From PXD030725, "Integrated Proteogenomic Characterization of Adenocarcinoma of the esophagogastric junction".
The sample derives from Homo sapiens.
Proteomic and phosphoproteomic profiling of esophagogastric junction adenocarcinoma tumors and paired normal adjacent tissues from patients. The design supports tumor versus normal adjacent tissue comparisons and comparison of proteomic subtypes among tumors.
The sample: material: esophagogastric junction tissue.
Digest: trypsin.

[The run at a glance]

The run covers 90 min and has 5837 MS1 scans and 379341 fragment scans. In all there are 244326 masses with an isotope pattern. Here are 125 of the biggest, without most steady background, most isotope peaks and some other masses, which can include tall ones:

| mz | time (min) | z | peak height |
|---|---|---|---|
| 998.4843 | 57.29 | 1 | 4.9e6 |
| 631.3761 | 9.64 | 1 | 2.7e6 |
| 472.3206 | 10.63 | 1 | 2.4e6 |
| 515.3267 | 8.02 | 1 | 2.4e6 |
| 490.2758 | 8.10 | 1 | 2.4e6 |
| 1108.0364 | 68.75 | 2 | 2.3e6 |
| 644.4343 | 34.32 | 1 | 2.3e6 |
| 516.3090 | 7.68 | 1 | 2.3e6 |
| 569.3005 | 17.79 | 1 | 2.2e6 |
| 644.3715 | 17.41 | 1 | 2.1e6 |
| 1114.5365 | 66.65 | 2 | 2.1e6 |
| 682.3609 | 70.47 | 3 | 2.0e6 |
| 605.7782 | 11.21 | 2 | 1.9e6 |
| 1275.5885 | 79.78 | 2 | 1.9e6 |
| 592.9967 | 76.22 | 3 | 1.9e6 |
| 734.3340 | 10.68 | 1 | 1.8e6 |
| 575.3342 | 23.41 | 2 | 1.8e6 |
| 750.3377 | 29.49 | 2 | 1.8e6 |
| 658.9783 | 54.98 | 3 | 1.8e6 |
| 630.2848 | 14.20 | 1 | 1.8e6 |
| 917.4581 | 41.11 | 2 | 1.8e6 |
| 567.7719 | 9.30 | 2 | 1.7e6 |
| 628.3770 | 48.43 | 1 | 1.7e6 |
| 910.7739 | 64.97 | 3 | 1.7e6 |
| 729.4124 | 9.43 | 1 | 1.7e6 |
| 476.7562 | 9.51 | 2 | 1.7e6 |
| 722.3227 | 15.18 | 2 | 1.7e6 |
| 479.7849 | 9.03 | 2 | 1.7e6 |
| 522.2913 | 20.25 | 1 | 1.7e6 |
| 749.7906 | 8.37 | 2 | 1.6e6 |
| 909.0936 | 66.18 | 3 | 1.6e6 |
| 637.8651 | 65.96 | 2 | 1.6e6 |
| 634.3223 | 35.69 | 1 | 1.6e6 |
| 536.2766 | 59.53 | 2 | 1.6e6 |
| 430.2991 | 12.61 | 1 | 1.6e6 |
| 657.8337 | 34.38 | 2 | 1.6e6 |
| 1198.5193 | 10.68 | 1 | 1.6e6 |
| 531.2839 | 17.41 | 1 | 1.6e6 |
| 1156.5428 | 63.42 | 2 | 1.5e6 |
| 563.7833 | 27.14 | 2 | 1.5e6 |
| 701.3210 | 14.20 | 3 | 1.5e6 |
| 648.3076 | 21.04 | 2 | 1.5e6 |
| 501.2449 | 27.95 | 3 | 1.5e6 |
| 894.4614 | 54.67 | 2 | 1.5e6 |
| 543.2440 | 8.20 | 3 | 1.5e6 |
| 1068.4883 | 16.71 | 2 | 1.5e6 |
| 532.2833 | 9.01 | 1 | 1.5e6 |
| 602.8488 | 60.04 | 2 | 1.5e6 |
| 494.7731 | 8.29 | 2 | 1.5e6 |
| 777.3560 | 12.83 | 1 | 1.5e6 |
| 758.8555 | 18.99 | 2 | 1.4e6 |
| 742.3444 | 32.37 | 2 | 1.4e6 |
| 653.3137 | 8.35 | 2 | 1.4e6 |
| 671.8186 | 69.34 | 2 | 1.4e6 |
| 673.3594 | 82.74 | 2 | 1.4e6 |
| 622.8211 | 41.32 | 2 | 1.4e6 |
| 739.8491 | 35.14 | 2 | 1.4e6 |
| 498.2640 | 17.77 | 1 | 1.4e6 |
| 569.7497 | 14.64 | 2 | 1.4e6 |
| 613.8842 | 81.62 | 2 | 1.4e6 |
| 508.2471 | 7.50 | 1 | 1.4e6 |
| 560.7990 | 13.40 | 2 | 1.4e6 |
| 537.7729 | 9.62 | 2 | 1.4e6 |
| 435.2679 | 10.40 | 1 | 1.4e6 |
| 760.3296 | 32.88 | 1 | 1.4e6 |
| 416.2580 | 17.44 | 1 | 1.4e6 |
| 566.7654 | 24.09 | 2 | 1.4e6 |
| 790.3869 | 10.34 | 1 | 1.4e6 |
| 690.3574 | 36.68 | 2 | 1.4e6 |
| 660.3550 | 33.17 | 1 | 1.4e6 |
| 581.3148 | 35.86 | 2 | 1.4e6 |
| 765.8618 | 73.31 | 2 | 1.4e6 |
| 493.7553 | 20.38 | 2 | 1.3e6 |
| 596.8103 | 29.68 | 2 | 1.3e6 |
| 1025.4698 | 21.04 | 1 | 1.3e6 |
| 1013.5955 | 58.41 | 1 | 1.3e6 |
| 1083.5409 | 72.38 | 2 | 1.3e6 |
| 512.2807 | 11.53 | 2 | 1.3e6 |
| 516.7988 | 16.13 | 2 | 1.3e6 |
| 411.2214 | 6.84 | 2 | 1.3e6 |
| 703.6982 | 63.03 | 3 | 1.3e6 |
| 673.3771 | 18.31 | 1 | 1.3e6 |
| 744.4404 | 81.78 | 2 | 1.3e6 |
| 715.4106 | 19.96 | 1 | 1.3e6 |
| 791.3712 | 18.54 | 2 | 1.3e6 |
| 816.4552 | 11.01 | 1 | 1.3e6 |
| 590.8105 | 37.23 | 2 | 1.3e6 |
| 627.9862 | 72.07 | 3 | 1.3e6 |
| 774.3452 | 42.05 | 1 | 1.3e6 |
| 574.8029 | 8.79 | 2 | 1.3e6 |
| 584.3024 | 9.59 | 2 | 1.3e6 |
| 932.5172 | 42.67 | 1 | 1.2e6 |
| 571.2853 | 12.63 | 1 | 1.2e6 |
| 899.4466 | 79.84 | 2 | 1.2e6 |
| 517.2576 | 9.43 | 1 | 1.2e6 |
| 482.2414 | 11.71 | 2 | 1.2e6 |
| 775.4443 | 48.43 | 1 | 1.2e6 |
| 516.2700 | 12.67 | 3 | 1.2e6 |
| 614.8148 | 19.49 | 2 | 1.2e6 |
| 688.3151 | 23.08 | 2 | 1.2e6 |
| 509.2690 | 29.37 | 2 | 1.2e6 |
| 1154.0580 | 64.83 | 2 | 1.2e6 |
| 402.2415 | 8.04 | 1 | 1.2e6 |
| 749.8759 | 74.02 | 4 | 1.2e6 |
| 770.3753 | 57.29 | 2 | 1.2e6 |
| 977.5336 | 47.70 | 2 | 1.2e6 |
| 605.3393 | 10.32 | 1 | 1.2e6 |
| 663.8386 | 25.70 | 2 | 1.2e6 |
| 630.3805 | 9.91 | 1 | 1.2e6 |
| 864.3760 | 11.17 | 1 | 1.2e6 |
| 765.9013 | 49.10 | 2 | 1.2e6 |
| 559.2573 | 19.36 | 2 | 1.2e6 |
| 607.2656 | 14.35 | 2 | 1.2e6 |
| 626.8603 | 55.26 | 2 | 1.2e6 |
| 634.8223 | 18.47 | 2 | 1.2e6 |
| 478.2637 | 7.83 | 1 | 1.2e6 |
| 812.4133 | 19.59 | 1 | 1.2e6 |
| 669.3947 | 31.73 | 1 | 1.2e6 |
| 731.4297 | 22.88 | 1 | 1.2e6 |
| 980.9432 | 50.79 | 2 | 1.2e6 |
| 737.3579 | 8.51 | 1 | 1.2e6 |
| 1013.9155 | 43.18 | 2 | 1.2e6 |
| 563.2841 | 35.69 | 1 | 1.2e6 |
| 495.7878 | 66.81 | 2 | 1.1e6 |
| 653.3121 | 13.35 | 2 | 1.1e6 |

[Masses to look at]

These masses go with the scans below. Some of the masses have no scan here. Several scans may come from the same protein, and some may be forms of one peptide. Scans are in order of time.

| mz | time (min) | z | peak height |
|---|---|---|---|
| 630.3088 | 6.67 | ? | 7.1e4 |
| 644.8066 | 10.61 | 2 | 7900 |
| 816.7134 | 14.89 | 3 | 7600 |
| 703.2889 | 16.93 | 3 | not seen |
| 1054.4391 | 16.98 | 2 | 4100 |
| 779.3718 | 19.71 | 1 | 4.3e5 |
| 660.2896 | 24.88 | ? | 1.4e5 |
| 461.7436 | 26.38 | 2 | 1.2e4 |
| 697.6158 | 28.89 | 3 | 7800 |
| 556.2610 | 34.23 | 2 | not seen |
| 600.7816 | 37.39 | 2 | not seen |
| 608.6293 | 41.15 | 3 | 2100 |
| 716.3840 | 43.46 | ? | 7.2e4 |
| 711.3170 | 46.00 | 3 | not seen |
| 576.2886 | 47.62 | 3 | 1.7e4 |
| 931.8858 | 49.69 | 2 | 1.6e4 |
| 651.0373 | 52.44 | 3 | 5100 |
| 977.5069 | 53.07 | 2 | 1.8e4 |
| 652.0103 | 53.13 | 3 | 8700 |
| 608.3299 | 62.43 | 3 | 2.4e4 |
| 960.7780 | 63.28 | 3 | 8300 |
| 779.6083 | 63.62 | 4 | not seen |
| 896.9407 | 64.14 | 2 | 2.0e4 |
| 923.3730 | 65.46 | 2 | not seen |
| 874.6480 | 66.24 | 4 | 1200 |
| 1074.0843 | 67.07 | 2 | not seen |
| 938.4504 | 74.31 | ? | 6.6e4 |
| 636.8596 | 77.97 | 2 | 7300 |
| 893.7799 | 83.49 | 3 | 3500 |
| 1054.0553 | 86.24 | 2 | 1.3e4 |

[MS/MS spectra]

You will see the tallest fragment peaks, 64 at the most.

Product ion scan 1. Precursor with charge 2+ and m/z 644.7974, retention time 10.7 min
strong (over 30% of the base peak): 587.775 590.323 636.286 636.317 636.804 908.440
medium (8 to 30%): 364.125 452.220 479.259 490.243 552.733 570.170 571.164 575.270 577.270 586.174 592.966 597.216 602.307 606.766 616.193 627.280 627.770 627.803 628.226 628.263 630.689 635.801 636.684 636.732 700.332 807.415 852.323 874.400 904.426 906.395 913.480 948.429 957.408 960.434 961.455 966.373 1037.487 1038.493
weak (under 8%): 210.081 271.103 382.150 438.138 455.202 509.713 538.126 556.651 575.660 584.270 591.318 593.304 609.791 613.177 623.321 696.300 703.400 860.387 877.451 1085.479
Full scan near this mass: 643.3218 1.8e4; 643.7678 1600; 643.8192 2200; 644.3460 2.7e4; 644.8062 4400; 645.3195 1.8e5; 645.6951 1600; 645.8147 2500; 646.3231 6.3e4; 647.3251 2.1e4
Peak labels:
| m/z | ion |
|---|---|
| 479.259 | y4 |
| 593.304 | y5 |
| 807.415 | y7 |
| 908.440 | y8 |
| 1037.487 | y9 |
| 587.775 | y10^2 |
| 597.216 | b5 |
| 696.300 | b6 |
| 957.408 | b8 |
| 1085.479 | b9 |
| 364.125 | b3-17 |
| 635.801 | p-18^2 |
| 636.286 | p-17^2 |
| 1038.493 | y9 13C |
Suggested sequence: NHETDVNFQGK
Chance of being right: 0.99
Source protein: Plexin-B2 (PLXNB2, O15031)

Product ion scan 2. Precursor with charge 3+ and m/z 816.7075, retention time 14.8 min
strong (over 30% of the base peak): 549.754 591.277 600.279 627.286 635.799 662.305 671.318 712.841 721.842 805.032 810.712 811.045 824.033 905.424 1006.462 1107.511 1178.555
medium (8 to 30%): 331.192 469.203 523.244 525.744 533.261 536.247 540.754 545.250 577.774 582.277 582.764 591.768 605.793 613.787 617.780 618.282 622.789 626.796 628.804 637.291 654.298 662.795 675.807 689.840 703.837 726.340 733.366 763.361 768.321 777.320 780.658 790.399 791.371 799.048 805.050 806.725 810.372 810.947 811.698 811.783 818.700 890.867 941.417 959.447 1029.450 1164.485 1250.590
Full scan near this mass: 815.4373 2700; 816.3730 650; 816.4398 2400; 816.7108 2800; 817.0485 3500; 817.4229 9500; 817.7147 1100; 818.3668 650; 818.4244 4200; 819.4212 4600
Peak labels:
| m/z | ion |
|---|---|
| 331.192 | y3 |
| 533.261 | y5 |
| 733.366 | y7 |
| 790.399 | y8 |
| 905.424 | y9 |
| 1006.462 | y10 |
| 1107.511 | y11 |
| 1178.555 | y12 |
| 726.340 | y15^2 |
| 549.754 | b10^2 |
| 600.279 | b11^2 |
| 635.799 | b12^2 |
| 671.318 | b13^2 |
| 721.842 | b14^2 |
| 545.250 | y11-18^2 |
| 959.447 | y20-17^2 |
| 540.754 | b10-18^2 |
| 591.277 | b11-18^2 |
| 591.768 | b11-17^2 |
| 626.796 | b12-18^2 |
| 627.286 | b12-17^2 |
| 662.305 | b13-18^2 |
| 662.795 | b13-17^2 |
| 712.841 | b14-18^2 |
| 763.361 | b15-18^2 |
| 810.712 | p-18^3 |
| 811.045 | p-17^3 |
Suggested sequence: QQEKPEGAETTAATTN[+0.9840]GSLSDPSK
Chance of being right: 0.80
Source protein: LIM and cysteine-rich domains protein 1 (LMCD1, Q9NZU5), if the peptide is right

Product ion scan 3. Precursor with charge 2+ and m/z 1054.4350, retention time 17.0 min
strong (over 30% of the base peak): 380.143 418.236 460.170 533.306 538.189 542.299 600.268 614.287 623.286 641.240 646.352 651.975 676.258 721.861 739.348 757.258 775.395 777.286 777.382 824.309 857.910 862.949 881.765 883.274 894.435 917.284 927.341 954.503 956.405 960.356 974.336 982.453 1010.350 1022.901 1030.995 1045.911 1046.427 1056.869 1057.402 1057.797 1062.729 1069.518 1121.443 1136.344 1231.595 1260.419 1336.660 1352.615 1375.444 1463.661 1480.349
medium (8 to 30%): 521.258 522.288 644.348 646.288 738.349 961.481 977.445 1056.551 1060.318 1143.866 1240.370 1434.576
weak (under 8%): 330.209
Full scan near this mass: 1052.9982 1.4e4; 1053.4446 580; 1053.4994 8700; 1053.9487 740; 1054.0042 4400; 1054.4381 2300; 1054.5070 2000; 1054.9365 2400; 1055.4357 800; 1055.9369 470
Peak labels:
| m/z | ion |
|---|---|
| 418.236 | y3 |
| 775.395 | y6 |
| 977.445 | y8 |
| 757.258 | b6 |
| 917.284 | b7 |
| 1045.911 | p-17^2 |
Suggested sequence: C[+57.0215]SQEDHC[+57.0215]LTSDLEDDRK
Chance of being right: 0.90
Source protein: LIM and cysteine-rich domains protein 1 (LMCD1, Q9NZU5)

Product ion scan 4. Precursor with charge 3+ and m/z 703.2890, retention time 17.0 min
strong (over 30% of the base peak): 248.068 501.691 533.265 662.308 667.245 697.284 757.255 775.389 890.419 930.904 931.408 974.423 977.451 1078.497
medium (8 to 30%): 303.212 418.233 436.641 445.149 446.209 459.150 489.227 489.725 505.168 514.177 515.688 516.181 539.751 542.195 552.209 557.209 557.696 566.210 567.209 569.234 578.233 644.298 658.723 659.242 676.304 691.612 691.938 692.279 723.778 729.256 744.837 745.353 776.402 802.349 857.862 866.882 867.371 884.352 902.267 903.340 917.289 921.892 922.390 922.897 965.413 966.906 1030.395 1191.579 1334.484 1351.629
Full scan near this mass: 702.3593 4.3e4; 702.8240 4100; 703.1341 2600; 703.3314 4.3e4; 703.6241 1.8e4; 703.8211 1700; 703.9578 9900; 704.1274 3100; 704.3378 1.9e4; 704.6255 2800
The same neutral mass as scan 3, in a different charge state and at about the same time. Recurring here: that scan's b6, b7, y3, y6 and y8.
Peak labels:
| m/z | ion |
|---|---|
| 303.212 | y2 |
| 418.233 | y3 |
| 533.265 | y4 |
| 662.308 | y5 |
| 775.389 | y6 |
| 890.419 | y7 |
| 977.451 | y8 |
| 489.227 | y8^2 |
| 1078.497 | y9 |
| 539.751 | y9^2 |
| 1191.579 | y10 |
| 1351.629 | y11 |
| 676.304 | y11^2 |
| 744.837 | y12^2 |
| 802.349 | y13^2 |
| 866.882 | y14^2 |
| 930.904 | y15^2 |
| 974.423 | y16^2 |
| 248.068 | b2 |
| 505.168 | b4 |
| 757.255 | b6 |
| 917.289 | b7 |
| 459.150 | b7^2 |
| 515.688 | b8^2 |
| 566.210 | b9^2 |
| 667.245 | b11^2 |
| 723.778 | b12^2 |
| 903.340 | b15^2 |
| 644.298 | y5-18 |
| 857.862 | y14-18^2 |
| 921.892 | y15-18^2 |
| 922.390 | y15-17^2 |
| 965.413 | y16-18^2 |
| 557.209 | b9-18^2 |
| 557.696 | b9-17^2 |
| 658.723 | b11-17^2 |
| 729.256 | a6 |
| 697.284 | p-18^3 |
| 489.725 | y8^2 13C |
| 922.897 | y15-17^2 13C |
| 931.408 | y15^2 13C |
Suggested sequence: C[+57.0215]SQEDHC[+57.0215]LTSDLEDDRK
Chance of being right: 0.99
Source protein: LIM and cysteine-rich domains protein 1 (LMCD1, Q9NZU5)

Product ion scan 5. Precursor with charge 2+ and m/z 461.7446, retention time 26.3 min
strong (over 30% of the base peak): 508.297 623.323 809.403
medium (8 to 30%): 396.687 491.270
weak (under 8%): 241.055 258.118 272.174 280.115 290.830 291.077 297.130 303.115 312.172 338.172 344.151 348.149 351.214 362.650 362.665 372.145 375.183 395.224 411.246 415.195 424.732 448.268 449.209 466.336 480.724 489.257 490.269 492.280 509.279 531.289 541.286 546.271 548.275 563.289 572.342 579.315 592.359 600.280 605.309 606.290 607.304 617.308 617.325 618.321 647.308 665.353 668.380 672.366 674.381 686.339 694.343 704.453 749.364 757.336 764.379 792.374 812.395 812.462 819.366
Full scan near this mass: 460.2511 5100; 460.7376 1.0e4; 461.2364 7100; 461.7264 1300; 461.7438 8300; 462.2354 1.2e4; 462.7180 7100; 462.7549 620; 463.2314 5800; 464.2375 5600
Peak labels:
| m/z | ion |
|---|---|
| 411.246 | y3 |
| 508.297 | y4 |
| 623.323 | y5 |
| 809.403 | y6 |
| 415.195 | b3 |
| 491.270 | y4-17 |
| 605.309 | y5-18 |
| 792.374 | y6-17 |
| 396.687 | y6-17^2 |
| 272.174 | a2 |
| 449.209 | int. DPVH |
Suggested sequence: IWDPVHR
Chance of being right: 0.99
Source protein: Tripeptidyl-peptidase 2 (TPP2, P29144)

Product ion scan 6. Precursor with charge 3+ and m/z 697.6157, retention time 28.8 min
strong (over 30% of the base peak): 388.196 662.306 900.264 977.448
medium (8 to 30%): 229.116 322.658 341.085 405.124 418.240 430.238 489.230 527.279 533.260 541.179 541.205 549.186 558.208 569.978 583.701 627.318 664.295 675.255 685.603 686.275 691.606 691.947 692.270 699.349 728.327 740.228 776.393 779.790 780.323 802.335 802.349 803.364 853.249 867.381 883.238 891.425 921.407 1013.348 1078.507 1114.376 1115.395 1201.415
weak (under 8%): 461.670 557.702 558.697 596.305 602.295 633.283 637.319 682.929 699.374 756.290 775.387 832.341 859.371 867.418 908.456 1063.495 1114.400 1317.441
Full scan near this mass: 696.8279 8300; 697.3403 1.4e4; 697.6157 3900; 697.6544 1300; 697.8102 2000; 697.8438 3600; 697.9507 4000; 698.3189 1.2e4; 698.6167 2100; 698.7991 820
Compared with scan 4, the neutral mass is about 17.02 Da lighter. Recurring here: that scan's y3, y4, y5, y6, y8, y8^2, y9 and y13^2. Moved by the same mass, divided by the ion's charge: that scan's b6 to 740.228, b7 to 900.264, b9^2 to 557.702.
Peak labels:
| m/z | ion |
|---|---|
| 418.240 | y3 |
| 533.260 | y4 |
| 662.306 | y5 |
| 775.387 | y6 |
| 388.196 | y6^2 |
| 977.448 | y8 |
| 489.230 | y8^2 |
| 1078.507 | y9 |
| 596.305 | y10^2 |
| 802.349 | y13^2 |
| 740.228 | b6 |
| 900.264 | b7 |
| 1013.348 | b8 |
| 1114.400 | b9 |
| 557.702 | b9^2 |
| 1201.415 | b10 |
| 779.790 | b13^2 |
| 322.658 | y5-18^2 |
| 341.085 | b3-18 |
| 883.238 | b7-17 |
| 549.186 | b9-17^2 |
| 691.606 | p-18^3 |
| 691.947 | p-17^3 |
| 229.116 | int. DL |
| 558.208 | b9^2 13C |
Suggested sequence: C[+57.0215]SQ[-17.0265]EDHC[+57.0215]LTSDLEDDRK
Chance of being right: 0.75
Source protein: LIM and cysteine-rich domains protein 1 (LMCD1, Q9NZU5), if the peptide is right

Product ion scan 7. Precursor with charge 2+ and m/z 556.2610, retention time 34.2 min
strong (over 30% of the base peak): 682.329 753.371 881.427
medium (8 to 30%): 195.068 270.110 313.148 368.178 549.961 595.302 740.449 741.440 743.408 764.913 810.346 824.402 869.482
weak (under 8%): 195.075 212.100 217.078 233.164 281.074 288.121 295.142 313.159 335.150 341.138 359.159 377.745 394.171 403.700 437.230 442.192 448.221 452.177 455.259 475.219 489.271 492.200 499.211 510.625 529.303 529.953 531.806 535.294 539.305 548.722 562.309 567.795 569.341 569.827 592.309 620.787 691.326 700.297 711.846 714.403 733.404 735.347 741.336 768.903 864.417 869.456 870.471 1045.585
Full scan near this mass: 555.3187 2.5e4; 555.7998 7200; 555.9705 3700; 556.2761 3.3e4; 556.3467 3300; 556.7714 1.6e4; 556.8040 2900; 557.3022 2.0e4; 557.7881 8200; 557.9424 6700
Peak labels:
| m/z | ion |
|---|---|
| 335.150 | y2 |
| 595.302 | y4 |
| 682.329 | y5 |
| 753.371 | y6 |
| 824.402 | y7 |
| 881.427 | y8 |
| 288.121 | b3 |
| 359.159 | b4 |
| 735.347 | y6-18 |
| 368.178 | y6-18^2 |
| 403.700 | y7-18^2 |
| 864.417 | y8-17 |
| 270.110 | b3-18 |
| 499.211 | b6-18 |
Suggested sequence: ETGAASFLC[+57.0215]R
Chance of being right: 0.99
Source protein: Tripeptidyl-peptidase 2 (TPP2, P29144)

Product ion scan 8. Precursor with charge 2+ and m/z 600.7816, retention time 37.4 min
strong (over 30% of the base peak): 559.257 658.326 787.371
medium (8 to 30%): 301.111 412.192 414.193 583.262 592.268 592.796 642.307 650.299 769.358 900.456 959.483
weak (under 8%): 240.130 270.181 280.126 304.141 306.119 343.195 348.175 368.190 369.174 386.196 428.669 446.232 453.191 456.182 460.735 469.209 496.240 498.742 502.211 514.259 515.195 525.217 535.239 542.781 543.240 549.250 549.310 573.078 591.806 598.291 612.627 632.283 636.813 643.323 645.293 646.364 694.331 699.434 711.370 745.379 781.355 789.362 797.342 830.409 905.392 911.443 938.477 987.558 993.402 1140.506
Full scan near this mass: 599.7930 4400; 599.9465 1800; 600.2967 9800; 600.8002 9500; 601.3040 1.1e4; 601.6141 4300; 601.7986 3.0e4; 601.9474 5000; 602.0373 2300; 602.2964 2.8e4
Peak labels:
| m/z | ion |
|---|---|
| 412.192 | y4 |
| 559.257 | y5 |
| 658.326 | y6 |
| 787.371 | y7 |
| 900.456 | y8 |
| 301.111 | b3 |
| 414.193 | b4 |
| 543.240 | b5 |
| 642.307 | b6 |
| 769.358 | y7-18 |
| 498.742 | y9-18^2 |
| 592.268 | p-17^2 |
Suggested sequence: ADNIEVFAQGH
Chance of being right: 0.99
Source protein: Tripeptidyl-peptidase 2 (TPP2, P29144)

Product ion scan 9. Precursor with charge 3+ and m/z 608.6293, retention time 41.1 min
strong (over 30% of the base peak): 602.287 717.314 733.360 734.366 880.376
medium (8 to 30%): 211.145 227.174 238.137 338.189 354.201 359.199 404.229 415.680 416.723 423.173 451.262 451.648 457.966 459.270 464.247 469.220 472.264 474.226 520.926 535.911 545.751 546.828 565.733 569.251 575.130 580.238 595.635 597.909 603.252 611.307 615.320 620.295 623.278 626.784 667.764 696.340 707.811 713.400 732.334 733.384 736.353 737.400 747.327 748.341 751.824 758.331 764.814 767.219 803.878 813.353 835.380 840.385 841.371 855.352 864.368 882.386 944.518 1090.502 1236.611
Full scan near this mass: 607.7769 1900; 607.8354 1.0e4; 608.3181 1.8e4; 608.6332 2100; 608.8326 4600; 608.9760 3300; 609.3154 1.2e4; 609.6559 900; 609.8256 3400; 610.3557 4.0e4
Peak labels:
| m/z | ion |
|---|---|
| 359.199 | y3 |
| 474.226 | y4 |
| 602.287 | y5 |
| 717.314 | y6 |
| 880.376 | y7 |
| 1090.502 | y9 |
| 734.366 | b6 |
| 944.518 | b8 |
| 464.247 | b8-17^2 |
Suggested sequence: [-17.0265]-QLMHQLPIYDQDPSR
Chance of being right: 0.90
Source protein: LIM and cysteine-rich domains protein 1 (LMCD1, Q9NZU5)

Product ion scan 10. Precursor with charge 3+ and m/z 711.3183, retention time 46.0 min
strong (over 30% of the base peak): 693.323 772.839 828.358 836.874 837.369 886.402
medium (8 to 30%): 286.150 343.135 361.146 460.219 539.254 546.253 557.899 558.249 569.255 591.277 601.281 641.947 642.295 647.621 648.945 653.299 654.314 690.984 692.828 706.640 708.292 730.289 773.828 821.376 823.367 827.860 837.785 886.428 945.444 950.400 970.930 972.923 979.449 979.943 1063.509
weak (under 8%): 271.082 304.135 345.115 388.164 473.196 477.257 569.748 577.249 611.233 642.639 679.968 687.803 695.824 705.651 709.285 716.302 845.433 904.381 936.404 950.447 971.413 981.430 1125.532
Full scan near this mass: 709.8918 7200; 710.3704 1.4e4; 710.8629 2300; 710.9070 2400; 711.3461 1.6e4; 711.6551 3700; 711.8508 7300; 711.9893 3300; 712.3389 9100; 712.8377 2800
Peak labels:
| m/z | ion |
|---|---|
| 577.249 | y4 |
| 708.292 | y5 |
| 821.376 | y6 |
| 950.400 | y7 |
| 1063.509 | y8 |
| 692.828 | y11^2 |
| 772.839 | y12^2 |
| 836.874 | y13^2 |
| 886.402 | y14^2 |
| 591.277 | y14^3 |
| 979.449 | y15^2 |
| 653.299 | y15^3 |
| 361.146 | b3 |
| 460.219 | b4 |
| 827.860 | y13-18^2 |
| 828.358 | y13-17^2 |
| 970.930 | y15-17^2 |
| 343.135 | b3-18 |
| 730.289 | b6-18 |
| 705.651 | p-17^3 |
| 388.164 | int. VQC[+57.0215] |
| 837.369 | y13^2 13C |
| 979.943 | y15^2 13C |
Suggested sequence: SSWVQC[+57.0215]PSHLELMNQC[+57.0215]R
Chance of being right: 0.99
Source protein: Tripeptidyl-peptidase 2 (TPP2, P29144)

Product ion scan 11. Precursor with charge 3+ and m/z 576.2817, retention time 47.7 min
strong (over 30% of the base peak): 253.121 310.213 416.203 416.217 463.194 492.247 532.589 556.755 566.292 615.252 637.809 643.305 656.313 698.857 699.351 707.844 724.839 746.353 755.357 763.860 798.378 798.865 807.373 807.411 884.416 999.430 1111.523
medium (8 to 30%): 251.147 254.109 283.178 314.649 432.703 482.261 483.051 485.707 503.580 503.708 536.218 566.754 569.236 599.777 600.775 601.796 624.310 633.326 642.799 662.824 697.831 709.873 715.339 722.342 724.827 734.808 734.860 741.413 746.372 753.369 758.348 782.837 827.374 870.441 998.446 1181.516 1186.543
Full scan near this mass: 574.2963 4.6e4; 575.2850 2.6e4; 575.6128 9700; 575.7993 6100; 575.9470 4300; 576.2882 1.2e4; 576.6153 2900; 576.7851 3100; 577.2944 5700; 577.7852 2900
Peak labels:
| m/z | ion |
|---|---|
| 253.121 | y2 |
| 998.446 | y8 |
| 1111.523 | y9 |
| 599.777 | y10^2 |
| 656.313 | y11^2 |
| 763.860 | y13^2 |
| 807.373 | y14^2 |
| 416.217 | b4 |
| 615.252 | y5-18 |
| 1181.516 | y10-17 |
| 697.831 | y12-18^2 |
| 755.357 | y13-17^2 |
| 798.378 | y14-18^2 |
| 798.865 | y14-17^2 |
Suggested sequence: LSNTLSLDIHENHSF
Chance of being right: 0.99
Source protein: Tripeptidyl-peptidase 2 (TPP2, P29144)

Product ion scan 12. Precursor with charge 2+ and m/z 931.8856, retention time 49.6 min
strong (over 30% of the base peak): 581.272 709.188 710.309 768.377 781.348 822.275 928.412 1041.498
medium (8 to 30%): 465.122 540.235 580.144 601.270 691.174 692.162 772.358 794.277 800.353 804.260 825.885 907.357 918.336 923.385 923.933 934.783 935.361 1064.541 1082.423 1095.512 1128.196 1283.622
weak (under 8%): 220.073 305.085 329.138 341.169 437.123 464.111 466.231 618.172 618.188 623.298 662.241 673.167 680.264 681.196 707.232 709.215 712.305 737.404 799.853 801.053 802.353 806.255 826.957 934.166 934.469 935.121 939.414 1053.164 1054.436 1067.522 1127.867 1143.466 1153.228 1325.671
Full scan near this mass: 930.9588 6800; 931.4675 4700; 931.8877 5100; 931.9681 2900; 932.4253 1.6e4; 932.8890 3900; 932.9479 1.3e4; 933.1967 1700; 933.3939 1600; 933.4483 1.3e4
Peak labels:
| m/z | ion |
|---|---|
| 581.272 | y4 |
| 710.309 | y5 |
| 781.348 | y6 |
| 928.412 | y7 |
| 1041.498 | y8 |
| 1283.622 | y10 |
| 465.122 | b4 |
| 580.144 | b5 |
| 709.188 | b6 |
| 822.275 | b7 |
| 935.361 | b8 |
| 1082.423 | b9 |
| 799.853 | y13-17^2 |
| 691.174 | b6-18 |
| 804.260 | b7-18 |
| 220.073 | a2 |
| 437.123 | a4 |
| 681.196 | a6 |
| 794.277 | a7 |
| 907.357 | a8 |
| 1054.436 | a9 |
| 923.385 | p-17^2 |
Suggested sequence: C[+57.0215]SGC[+57.0215]DEIIFAEDYQR
Chance of being right: 0.99
Source protein: LIM and cysteine-rich domains protein 1 (LMCD1, Q9NZU5)

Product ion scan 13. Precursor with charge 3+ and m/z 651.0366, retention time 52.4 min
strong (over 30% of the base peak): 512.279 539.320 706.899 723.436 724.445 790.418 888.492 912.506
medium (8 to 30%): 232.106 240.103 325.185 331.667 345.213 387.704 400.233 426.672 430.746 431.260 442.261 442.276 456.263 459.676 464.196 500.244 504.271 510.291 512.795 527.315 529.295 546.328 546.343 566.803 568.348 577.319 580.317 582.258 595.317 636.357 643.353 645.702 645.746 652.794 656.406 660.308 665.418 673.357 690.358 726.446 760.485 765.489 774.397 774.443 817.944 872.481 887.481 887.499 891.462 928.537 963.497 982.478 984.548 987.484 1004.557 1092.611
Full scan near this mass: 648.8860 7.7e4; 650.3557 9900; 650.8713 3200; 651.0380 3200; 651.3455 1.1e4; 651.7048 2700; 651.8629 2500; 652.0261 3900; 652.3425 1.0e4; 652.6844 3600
Peak labels:
| m/z | ion |
|---|---|
| 345.213 | y3 |
| 442.261 | y4 |
| 539.320 | y5 |
| 765.489 | y7 |
| 928.537 | y8 |
| 527.315 | b5 |
| 723.436 | b7 |
| 430.746 | b8^2 |
| 512.279 | b9^2 |
| 706.899 | b12^2 |
| 456.263 | y8-17^2 |
| 510.291 | b5-17 |
| 660.308 | int. PVHYY |
Suggested sequence: KADVIPVHYYLIPPPTK
Chance of being right: 0.99
Source protein: Tripeptidyl-peptidase 2 (TPP2, P29144)

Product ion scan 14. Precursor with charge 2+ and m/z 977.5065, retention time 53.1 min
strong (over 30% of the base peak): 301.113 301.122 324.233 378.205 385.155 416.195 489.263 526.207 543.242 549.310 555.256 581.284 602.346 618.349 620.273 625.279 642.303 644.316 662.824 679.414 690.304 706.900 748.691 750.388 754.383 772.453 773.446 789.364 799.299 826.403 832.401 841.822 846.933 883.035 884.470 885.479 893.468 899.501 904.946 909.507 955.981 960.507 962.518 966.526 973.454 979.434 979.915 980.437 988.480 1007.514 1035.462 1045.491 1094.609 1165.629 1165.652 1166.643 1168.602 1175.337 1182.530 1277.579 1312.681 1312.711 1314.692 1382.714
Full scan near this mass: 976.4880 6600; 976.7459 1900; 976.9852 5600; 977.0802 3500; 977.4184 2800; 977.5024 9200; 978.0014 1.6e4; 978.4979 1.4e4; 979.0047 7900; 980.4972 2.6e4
Compared with scan 8, the neutral mass is about 753.45 Da heavier. Recurring here: that scan's b3, b5 and b6. Moved by the same mass: scan 8's y4 to 1165.629 (y11 here), y5 to 1312.711 (y12 here).
Peak labels:
| m/z | ion |
|---|---|
| 489.263 | y4 |
| 602.346 | y5 |
| 772.453 | y7 |
| 909.507 | y8 |
| 966.526 | y9 |
| 1094.609 | y10 |
| 1165.629 | y11 |
| 1312.711 | y12 |
| 884.470 | y16^2 |
| 301.113 | b3 |
| 543.242 | b5 |
| 642.303 | b6 |
| 789.364 | b7 |
| 988.480 | b9 |
| 1045.491 | b10 |
| 1182.530 | b11 |
| 846.933 | b16^2 |
| 526.207 | b5-17 |
| 625.279 | b6-17 |
Suggested sequence: ADNIEVFAQGHGIIQVDK
Chance of being right: 0.99
Source protein: Tripeptidyl-peptidase 2 (TPP2, P29144)

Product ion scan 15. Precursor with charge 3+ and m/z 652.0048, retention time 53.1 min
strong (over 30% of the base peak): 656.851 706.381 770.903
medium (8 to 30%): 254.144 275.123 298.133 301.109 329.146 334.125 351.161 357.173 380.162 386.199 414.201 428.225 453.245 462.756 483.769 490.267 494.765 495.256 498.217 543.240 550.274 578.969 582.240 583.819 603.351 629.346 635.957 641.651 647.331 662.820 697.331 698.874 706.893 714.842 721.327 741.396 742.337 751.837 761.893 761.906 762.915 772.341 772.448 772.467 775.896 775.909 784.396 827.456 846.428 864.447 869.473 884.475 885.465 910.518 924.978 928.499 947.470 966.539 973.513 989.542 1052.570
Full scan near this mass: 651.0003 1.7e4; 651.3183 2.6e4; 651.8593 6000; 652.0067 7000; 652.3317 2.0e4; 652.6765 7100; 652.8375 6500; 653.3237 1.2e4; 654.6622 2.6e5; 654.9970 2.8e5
The same neutral mass as scan 14, in a different charge state and at about the same time. The peaks in common include scan 14's b3, b5, y7, y9 and y16^2.
Peak labels:
| m/z | ion |
|---|---|
| 772.448 | y7 |
| 966.539 | y9 |
| 483.769 | y9^2 |
| 656.851 | y12^2 |
| 706.381 | y13^2 |
| 770.903 | y14^2 |
| 827.456 | y15^2 |
| 884.475 | y16^2 |
| 301.109 | b3 |
| 414.201 | b4 |
| 543.240 | b5 |
| 761.906 | y14-18^2 |
| 772.341 | b7-17 |
| 386.199 | a4 |
| 357.173 | int. NIE |
Suggested sequence: ADNIEVFAQGHGIIQVDK
Chance of being right: 0.90
Source protein: Tripeptidyl-peptidase 2 (TPP2, P29144)

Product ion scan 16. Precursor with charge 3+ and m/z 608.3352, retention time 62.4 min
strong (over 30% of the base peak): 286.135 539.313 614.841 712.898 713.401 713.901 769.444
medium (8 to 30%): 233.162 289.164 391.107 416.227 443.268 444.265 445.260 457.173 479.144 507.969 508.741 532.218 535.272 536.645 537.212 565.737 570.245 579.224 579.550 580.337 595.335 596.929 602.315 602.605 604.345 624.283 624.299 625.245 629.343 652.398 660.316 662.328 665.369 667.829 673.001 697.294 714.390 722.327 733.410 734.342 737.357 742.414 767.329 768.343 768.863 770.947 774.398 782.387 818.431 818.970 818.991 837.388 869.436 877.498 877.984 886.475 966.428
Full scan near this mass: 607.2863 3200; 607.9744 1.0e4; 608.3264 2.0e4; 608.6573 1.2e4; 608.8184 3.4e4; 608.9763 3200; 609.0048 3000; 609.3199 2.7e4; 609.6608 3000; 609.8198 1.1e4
Peak labels:
| m/z | ion |
|---|---|
| 539.313 | y5 |
| 652.398 | y6 |
| 614.841 | y10^2 |
| 712.898 | y12^2 |
| 769.444 | y13^2 |
| 818.970 | y14^2 |
| 286.135 | b3 |
| 595.335 | b6 |
| 714.390 | b7-18 |
| 713.401 | y12^2 13C |
| 713.901 | y12^2 13C2 |
Suggested sequence: ADVIPVHYYLIPPPTK
Chance of being right: 0.90
Source protein: Tripeptidyl-peptidase 2 (TPP2, P29144)

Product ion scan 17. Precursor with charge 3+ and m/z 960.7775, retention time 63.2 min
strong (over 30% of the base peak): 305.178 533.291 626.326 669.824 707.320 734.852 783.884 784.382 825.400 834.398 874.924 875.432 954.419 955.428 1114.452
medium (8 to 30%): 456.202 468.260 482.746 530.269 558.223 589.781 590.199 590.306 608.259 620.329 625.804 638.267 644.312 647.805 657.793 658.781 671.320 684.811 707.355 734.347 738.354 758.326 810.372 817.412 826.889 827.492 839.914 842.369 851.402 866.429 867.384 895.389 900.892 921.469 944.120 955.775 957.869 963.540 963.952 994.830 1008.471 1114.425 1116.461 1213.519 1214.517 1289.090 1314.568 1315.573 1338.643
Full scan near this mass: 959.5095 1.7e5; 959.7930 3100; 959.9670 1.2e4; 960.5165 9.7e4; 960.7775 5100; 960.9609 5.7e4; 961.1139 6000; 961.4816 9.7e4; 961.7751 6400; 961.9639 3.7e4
Peak labels:
| m/z | ion |
|---|---|
| 305.178 | y3 |
| 533.291 | y5 |
| 620.329 | y6 |
| 707.355 | y7 |
| 867.384 | y8 |
| 954.419 | y9 |
| 1114.452 | y10 |
| 1213.519 | y11 |
| 1314.568 | y12 |
| 657.793 | y12^2 |
| 707.320 | y13^2 |
| 626.326 | b5 |
| 1338.643 | b12 |
| 669.824 | b12^2 |
| 734.347 | b13^2 |
| 783.884 | b14^2 |
| 834.398 | b15^2 |
| 963.952 | b17^2 |
| 825.400 | b15-18^2 |
| 874.924 | b16-18^2 |
| 734.852 | b13^2 13C |
| 784.382 | b14^2 13C |
| 875.432 | b16-18^2 13C |
| 955.428 | y9 13C |
| 1214.517 | y11 13C |
| 1315.573 | y12 13C |
Suggested sequence: HFIEVPEGATWAEVTVC[+57.0215]SC[+57.0215]SSEVSAK
Chance of being right: 0.90
Source protein: Tripeptidyl-peptidase 2 (TPP2, P29144)

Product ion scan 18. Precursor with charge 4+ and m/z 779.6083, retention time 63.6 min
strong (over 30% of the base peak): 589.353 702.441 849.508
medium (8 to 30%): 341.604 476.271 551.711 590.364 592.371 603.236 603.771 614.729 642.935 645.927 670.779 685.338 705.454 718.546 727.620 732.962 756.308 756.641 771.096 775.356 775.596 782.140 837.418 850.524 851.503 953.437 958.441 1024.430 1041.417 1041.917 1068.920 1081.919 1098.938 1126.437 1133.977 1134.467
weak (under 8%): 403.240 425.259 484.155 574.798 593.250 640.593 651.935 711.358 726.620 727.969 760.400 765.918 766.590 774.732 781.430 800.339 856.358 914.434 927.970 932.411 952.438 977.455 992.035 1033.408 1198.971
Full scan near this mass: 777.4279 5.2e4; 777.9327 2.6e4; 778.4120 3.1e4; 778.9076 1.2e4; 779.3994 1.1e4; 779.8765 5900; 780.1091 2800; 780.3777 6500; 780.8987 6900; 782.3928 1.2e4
Peak labels:
| m/z | ion |
|---|---|
| 476.271 | y4 |
| 589.353 | y5 |
| 702.441 | y6 |
| 849.508 | y7 |
| 425.259 | y7^2 |
| 711.358 | y12^2 |
| 958.441 | y25^3 |
| 1041.417 | b18^2 |
| 756.308 | b20^3 |
| 927.970 | y16-18^2 |
| 1198.971 | b21-17^2 |
| 775.356 | p-17^4 |
| 756.641 | b20^3 13C |
| 1041.917 | b18^2 13C |
Suggested sequence: NQC[+57.0215]TDHGADMISIHNEEENAFILDTLK
Chance of being right: 0.90
Source protein: Isoform 2 of Lymphocyte antigen 75 (LY75, O60449-2) (or a close relative)

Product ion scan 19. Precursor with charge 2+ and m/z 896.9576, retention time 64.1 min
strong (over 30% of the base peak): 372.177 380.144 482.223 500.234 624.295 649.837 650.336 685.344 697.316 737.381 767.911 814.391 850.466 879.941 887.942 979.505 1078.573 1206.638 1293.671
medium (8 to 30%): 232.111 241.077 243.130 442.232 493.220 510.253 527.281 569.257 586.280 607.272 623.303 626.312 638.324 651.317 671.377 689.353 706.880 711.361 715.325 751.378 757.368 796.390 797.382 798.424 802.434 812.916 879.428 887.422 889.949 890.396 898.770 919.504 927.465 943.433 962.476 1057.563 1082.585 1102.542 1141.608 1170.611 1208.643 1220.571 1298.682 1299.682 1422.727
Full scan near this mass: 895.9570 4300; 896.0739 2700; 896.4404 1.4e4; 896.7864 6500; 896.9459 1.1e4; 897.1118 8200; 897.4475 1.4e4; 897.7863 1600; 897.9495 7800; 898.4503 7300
Peak labels:
| m/z | ion |
|---|---|
| 510.253 | y4 |
| 624.295 | y5 |
| 737.381 | y6 |
| 850.466 | y7 |
| 979.505 | y8 |
| 1078.573 | y9 |
| 1206.638 | y10 |
| 1293.671 | y11 |
| 711.361 | y12^2 |
| 767.911 | y13^2 |
| 372.177 | b3 |
| 500.234 | b4 |
| 715.325 | b6 |
| 814.391 | b7 |
| 943.433 | b8 |
| 493.220 | y4-17 |
| 607.272 | y5-17 |
| 962.476 | y8-17 |
| 638.324 | y11-18^2 |
| 482.223 | b4-18 |
| 569.257 | b5-18 |
| 697.316 | b6-18 |
| 796.390 | b7-18 |
| 887.942 | p-18^2 |
Suggested sequence: EELQSQVELLNSFEK
Chance of being right: 0.99
Source protein: Tripeptidyl-peptidase 2 (TPP2, P29144)

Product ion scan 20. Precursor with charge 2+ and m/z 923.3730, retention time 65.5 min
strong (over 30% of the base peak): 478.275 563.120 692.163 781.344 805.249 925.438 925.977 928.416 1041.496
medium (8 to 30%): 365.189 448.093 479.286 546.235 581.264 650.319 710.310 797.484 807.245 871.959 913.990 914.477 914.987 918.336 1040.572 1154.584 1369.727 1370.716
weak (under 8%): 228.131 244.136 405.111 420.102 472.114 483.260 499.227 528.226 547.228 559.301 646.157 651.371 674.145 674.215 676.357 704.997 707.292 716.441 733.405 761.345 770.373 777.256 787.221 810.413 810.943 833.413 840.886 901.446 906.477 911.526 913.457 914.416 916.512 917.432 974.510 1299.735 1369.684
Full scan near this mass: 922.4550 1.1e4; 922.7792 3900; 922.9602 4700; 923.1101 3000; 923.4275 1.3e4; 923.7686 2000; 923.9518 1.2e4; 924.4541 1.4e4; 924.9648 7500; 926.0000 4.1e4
Relative to scan 12, this peptide measures about 17.03 Da lighter. Shared peaks include scan 12's y4, y5, y6, y7 and y8. Shifted by that mass: scan 12's b4 to 448.093, b5 to 563.120, b6 to 692.163, b7 to 805.249, b8 to 918.336.
Peak labels:
| m/z | ion |
|---|---|
| 581.264 | y4 |
| 710.310 | y5 |
| 781.344 | y6 |
| 928.416 | y7 |
| 1041.496 | y8 |
| 1154.584 | y9 |
| 448.093 | b4 |
| 563.120 | b5 |
| 692.163 | b6 |
| 805.249 | b7 |
| 918.336 | b8 |
| 674.145 | b6-18 |
| 420.102 | a4 |
| 777.256 | a7 |
Suggested sequence: C[+39.9949]SGC[+57.0215]DEIIFAEDYQR
Chance of being right: 0.70
Source protein: LIM and cysteine-rich domains protein 1 (LMCD1, Q9NZU5), if the peptide is right

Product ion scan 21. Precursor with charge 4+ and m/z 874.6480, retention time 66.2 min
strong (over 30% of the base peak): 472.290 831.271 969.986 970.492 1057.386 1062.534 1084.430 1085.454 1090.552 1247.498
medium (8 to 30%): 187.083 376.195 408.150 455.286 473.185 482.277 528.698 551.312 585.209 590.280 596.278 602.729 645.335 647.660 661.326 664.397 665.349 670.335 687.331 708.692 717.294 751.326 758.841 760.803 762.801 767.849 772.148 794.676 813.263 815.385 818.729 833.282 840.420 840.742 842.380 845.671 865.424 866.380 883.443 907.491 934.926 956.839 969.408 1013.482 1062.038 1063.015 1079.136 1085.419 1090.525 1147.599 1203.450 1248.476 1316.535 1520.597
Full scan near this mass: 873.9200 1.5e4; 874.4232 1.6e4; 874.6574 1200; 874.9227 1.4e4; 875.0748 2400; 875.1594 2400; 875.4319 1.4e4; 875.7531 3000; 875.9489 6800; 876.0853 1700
Peak labels:
| m/z | ion |
|---|---|
| 758.841 | y13^2 |
| 815.385 | y14^2 |
| 969.986 | y17^2 |
| 1062.038 | y19^2 |
| 1090.552 | y20^2 |
| 831.271 | b7 |
| 528.698 | b9^2 |
| 1203.450 | b10 |
| 1316.535 | b11 |
| 813.263 | b7-18 |
| 970.492 | y17^2 13C |
| 1062.534 | y19^2 13C |
Suggested sequence: AHMEDSC[+57.0215]PQFLGPSPLVIPMNHETDVNFQGK
Chance of being right: 0.90
Source protein: Plexin-B2 (PLXNB2, O15031)

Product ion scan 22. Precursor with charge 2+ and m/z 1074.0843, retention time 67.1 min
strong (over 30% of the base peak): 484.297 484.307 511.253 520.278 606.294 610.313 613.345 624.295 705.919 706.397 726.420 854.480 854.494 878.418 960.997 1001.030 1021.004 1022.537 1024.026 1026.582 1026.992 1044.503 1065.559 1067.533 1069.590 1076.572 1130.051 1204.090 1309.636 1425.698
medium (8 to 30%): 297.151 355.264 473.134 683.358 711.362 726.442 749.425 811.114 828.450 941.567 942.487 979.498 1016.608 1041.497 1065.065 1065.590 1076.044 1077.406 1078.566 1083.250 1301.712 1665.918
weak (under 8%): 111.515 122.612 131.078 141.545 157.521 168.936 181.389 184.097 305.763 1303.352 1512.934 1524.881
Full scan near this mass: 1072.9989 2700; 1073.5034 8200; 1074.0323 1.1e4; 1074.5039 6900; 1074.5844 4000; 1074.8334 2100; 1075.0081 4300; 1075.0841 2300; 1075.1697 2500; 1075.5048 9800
Against scan 19, this peptide measures about 354.25 Da heavier. Shared peaks include that scan's y5, y8, y9 and y12^2. Moved by the same mass: scan 19's b3 to 726.442 (b6 here), b4 to 854.494 (b7 here), b6 to 1069.590 (b9 here).
Peak labels:
| m/z | ion |
|---|---|
| 624.295 | y5 |
| 979.498 | y8 |
| 1078.566 | y9 |
| 711.362 | y12^2 |
| 960.997 | y16^2 |
| 355.264 | b3 |
| 484.307 | b4 |
| 613.345 | b5 |
| 726.442 | b6 |
| 854.494 | b7 |
| 1069.590 | b9 |
| 1001.030 | b17^2 |
| 606.294 | y5-18 |
| 1065.065 | p-18^2 |
| 1065.559 | p-17^2 |
Suggested sequence: LIKEELQSQVELLNSFEK
Chance of being right: 0.99
Source protein: Tripeptidyl-peptidase 2 (TPP2, P29144)

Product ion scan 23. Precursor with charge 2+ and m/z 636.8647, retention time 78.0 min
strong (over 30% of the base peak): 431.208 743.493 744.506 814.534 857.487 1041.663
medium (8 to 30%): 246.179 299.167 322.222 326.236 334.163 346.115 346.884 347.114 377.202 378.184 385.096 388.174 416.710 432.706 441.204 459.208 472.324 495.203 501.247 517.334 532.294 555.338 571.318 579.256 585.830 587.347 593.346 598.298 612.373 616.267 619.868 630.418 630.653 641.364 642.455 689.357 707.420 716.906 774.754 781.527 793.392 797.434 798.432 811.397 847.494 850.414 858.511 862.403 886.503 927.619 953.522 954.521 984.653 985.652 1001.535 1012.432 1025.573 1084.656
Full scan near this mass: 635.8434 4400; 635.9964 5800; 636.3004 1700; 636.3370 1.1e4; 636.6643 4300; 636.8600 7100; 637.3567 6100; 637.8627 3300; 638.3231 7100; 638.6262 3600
Peak labels:
| m/z | ion |
|---|---|
| 517.334 | y5 |
| 630.418 | y6 |
| 743.493 | y7 |
| 814.534 | y8 |
| 927.619 | y9 |
| 984.653 | y10 |
| 1041.663 | y11 |
| 346.115 | b4 |
| 459.208 | b5 |
| 431.208 | a5 |
Suggested sequence: AC[+57.0215]GGIALILSGLK
Chance of being right: 0.99
Source protein: Tripeptidyl-peptidase 2 (TPP2, P29144)

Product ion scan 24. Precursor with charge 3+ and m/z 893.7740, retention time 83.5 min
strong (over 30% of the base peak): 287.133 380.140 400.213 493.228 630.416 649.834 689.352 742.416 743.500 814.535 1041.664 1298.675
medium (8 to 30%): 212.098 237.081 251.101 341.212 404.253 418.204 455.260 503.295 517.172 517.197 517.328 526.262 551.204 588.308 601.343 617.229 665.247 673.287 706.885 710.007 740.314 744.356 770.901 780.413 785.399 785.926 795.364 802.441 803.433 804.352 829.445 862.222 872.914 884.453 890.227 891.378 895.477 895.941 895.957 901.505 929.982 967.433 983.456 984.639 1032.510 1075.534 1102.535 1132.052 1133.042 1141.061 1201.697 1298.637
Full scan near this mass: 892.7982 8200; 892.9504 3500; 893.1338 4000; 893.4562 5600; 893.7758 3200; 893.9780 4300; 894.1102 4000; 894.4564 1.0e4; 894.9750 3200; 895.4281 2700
Relative to scan 23, this peptide measures about 1406.59 Da heavier. Recurring here: scan 23's y5, y6, y7, y8, y10 and y11.
Peak labels:
| m/z | ion |
|---|---|
| 404.253 | y4 |
| 517.328 | y5 |
| 630.416 | y6 |
| 743.500 | y7 |
| 814.535 | y8 |
| 984.639 | y10 |
| 1041.664 | y11 |
| 1201.697 | y12 |
| 601.343 | y12^2 |
| 742.416 | y15^2 |
| 785.926 | y16^2 |
| 829.445 | y17^2 |
| 287.133 | b3 |
| 400.213 | b4 |
| 804.352 | b8 |
| 891.378 | b9 |
| 929.982 | y19-17^2 |
| 1132.052 | y23-17^2 |
Suggested sequence: GTQLMN[+0.9840]GTSMSSPNAC[+57.0215]GGIALILSGLK
Chance of being right: 0.95
Source protein: Tripeptidyl-peptidase 2 (TPP2, P29144)

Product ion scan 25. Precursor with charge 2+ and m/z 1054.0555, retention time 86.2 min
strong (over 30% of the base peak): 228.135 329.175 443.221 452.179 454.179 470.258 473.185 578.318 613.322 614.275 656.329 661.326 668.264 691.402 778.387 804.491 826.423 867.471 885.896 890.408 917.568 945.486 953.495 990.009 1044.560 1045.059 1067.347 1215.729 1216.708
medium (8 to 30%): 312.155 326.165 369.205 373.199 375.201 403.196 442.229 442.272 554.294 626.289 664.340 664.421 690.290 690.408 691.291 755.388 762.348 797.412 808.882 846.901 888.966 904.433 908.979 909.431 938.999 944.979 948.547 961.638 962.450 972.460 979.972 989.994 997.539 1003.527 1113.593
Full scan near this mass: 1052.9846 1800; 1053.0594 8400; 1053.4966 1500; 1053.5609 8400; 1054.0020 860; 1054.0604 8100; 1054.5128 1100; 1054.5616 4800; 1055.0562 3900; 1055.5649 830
Peak labels:
| m/z | ion |
|---|---|
| 797.412 | y7 |
| 997.539 | y9 |
| 228.135 | b2 |
| 470.258 | b4 |
| 755.388 | b7 |
| 826.423 | b8 |
| 979.972 | b19-17^2 |
| 329.175 | a3 |
| 1045.059 | p-18^2 |
Suggested sequence: LNEIVDAANAVISHIDQTAL
Chance of being right: 0.55
Source protein: Tripeptidyl-peptidase 2 (TPP2, P29144), if the peptide is right

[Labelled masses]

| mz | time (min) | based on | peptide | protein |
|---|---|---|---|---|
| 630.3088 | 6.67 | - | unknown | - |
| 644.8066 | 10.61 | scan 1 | NHETDVNFQGK | PLXNB2 |
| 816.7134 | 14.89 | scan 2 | QQEKPEGAETTAATTN[+0.9840]GSLSDPSK (uncertain) | LMCD1, if the peptide is right |
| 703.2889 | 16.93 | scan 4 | C[+57.0215]SQEDHC[+57.0215]LTSDLEDDRK | LMCD1 |
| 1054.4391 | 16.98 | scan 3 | C[+57.0215]SQEDHC[+57.0215]LTSDLEDDRK | LMCD1 |
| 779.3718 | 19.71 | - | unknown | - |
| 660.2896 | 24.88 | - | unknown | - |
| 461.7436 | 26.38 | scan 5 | IWDPVHR | TPP2 |
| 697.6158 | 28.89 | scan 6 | C[+57.0215]SQ[-17.0265]EDHC[+57.0215]LTSDLEDDRK (uncertain) | LMCD1, if the peptide is right |
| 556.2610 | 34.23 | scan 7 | ETGAASFLC[+57.0215]R | TPP2 |
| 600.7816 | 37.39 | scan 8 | ADNIEVFAQGH | TPP2 |
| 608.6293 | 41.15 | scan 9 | [-17.0265]-QLMHQLPIYDQDPSR | LMCD1 |
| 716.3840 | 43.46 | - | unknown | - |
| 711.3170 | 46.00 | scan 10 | SSWVQC[+57.0215]PSHLELMNQC[+57.0215]R | TPP2 |
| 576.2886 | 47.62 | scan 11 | LSNTLSLDIHENHSF | TPP2 |
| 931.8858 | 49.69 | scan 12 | C[+57.0215]SGC[+57.0215]DEIIFAEDYQR | LMCD1 |
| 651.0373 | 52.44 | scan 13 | KADVIPVHYYLIPPPTK | TPP2 |
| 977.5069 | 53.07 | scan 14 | ADNIEVFAQGHGIIQVDK | TPP2 |
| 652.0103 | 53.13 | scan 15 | ADNIEVFAQGHGIIQVDK | TPP2 |
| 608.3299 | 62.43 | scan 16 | ADVIPVHYYLIPPPTK | TPP2 |
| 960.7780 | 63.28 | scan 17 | HFIEVPEGATWAEVTVC[+57.0215]SC[+57.0215]SSEVSAK | TPP2 |
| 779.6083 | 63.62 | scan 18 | NQC[+57.0215]TDHGADMISIHNEEENAFILDTLK | LY75 (or a close relative) |
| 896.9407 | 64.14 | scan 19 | EELQSQVELLNSFEK | TPP2 |
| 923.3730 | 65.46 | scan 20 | C[+39.9949]SGC[+57.0215]DEIIFAEDYQR (uncertain) | LMCD1, if the peptide is right |
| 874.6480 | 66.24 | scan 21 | AHMEDSC[+57.0215]PQFLGPSPLVIPMNHETDVNFQGK | PLXNB2 |
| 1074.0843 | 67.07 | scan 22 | LIKEELQSQVELLNSFEK | TPP2 |
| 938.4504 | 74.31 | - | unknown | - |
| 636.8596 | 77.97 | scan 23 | AC[+57.0215]GGIALILSGLK | TPP2 |
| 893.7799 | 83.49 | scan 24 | GTQLMN[+0.9840]GTSMSSPNAC[+57.0215]GGIALILSGLK | TPP2 |
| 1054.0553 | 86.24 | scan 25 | LNEIVDAANAVISHIDQTAL (uncertain) | TPP2, if the peptide is right |

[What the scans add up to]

- Scans 1 and 21: 2 peptides of Plexin-B2 (PLXNB2, O15031). These scans cover residues 660-690 of its 1838 residues.
- Scans 3, 4, 9 and 12: 3 peptides of LIM and cysteine-rich domains protein 1 (LMCD1, Q9NZU5). These scans cover residues 52-68, 156-170 and 308-322 of its 365 residues. Scans 2, 6 and 20 may belong here too.
- Scans 5, 7, 8, 10, 11, 13, 14, 15, 16, 17, 19, 22, 23 and 24: 13 peptides of Tripeptidyl-peptidase 2 (TPP2, P29144). These scans cover residues 20-29, 137-143, 169-186, 441-467, 489-506, 577-593, 662-687, 914-928 and 983-999 of its 1249 residues. Scan 25 may belong here too.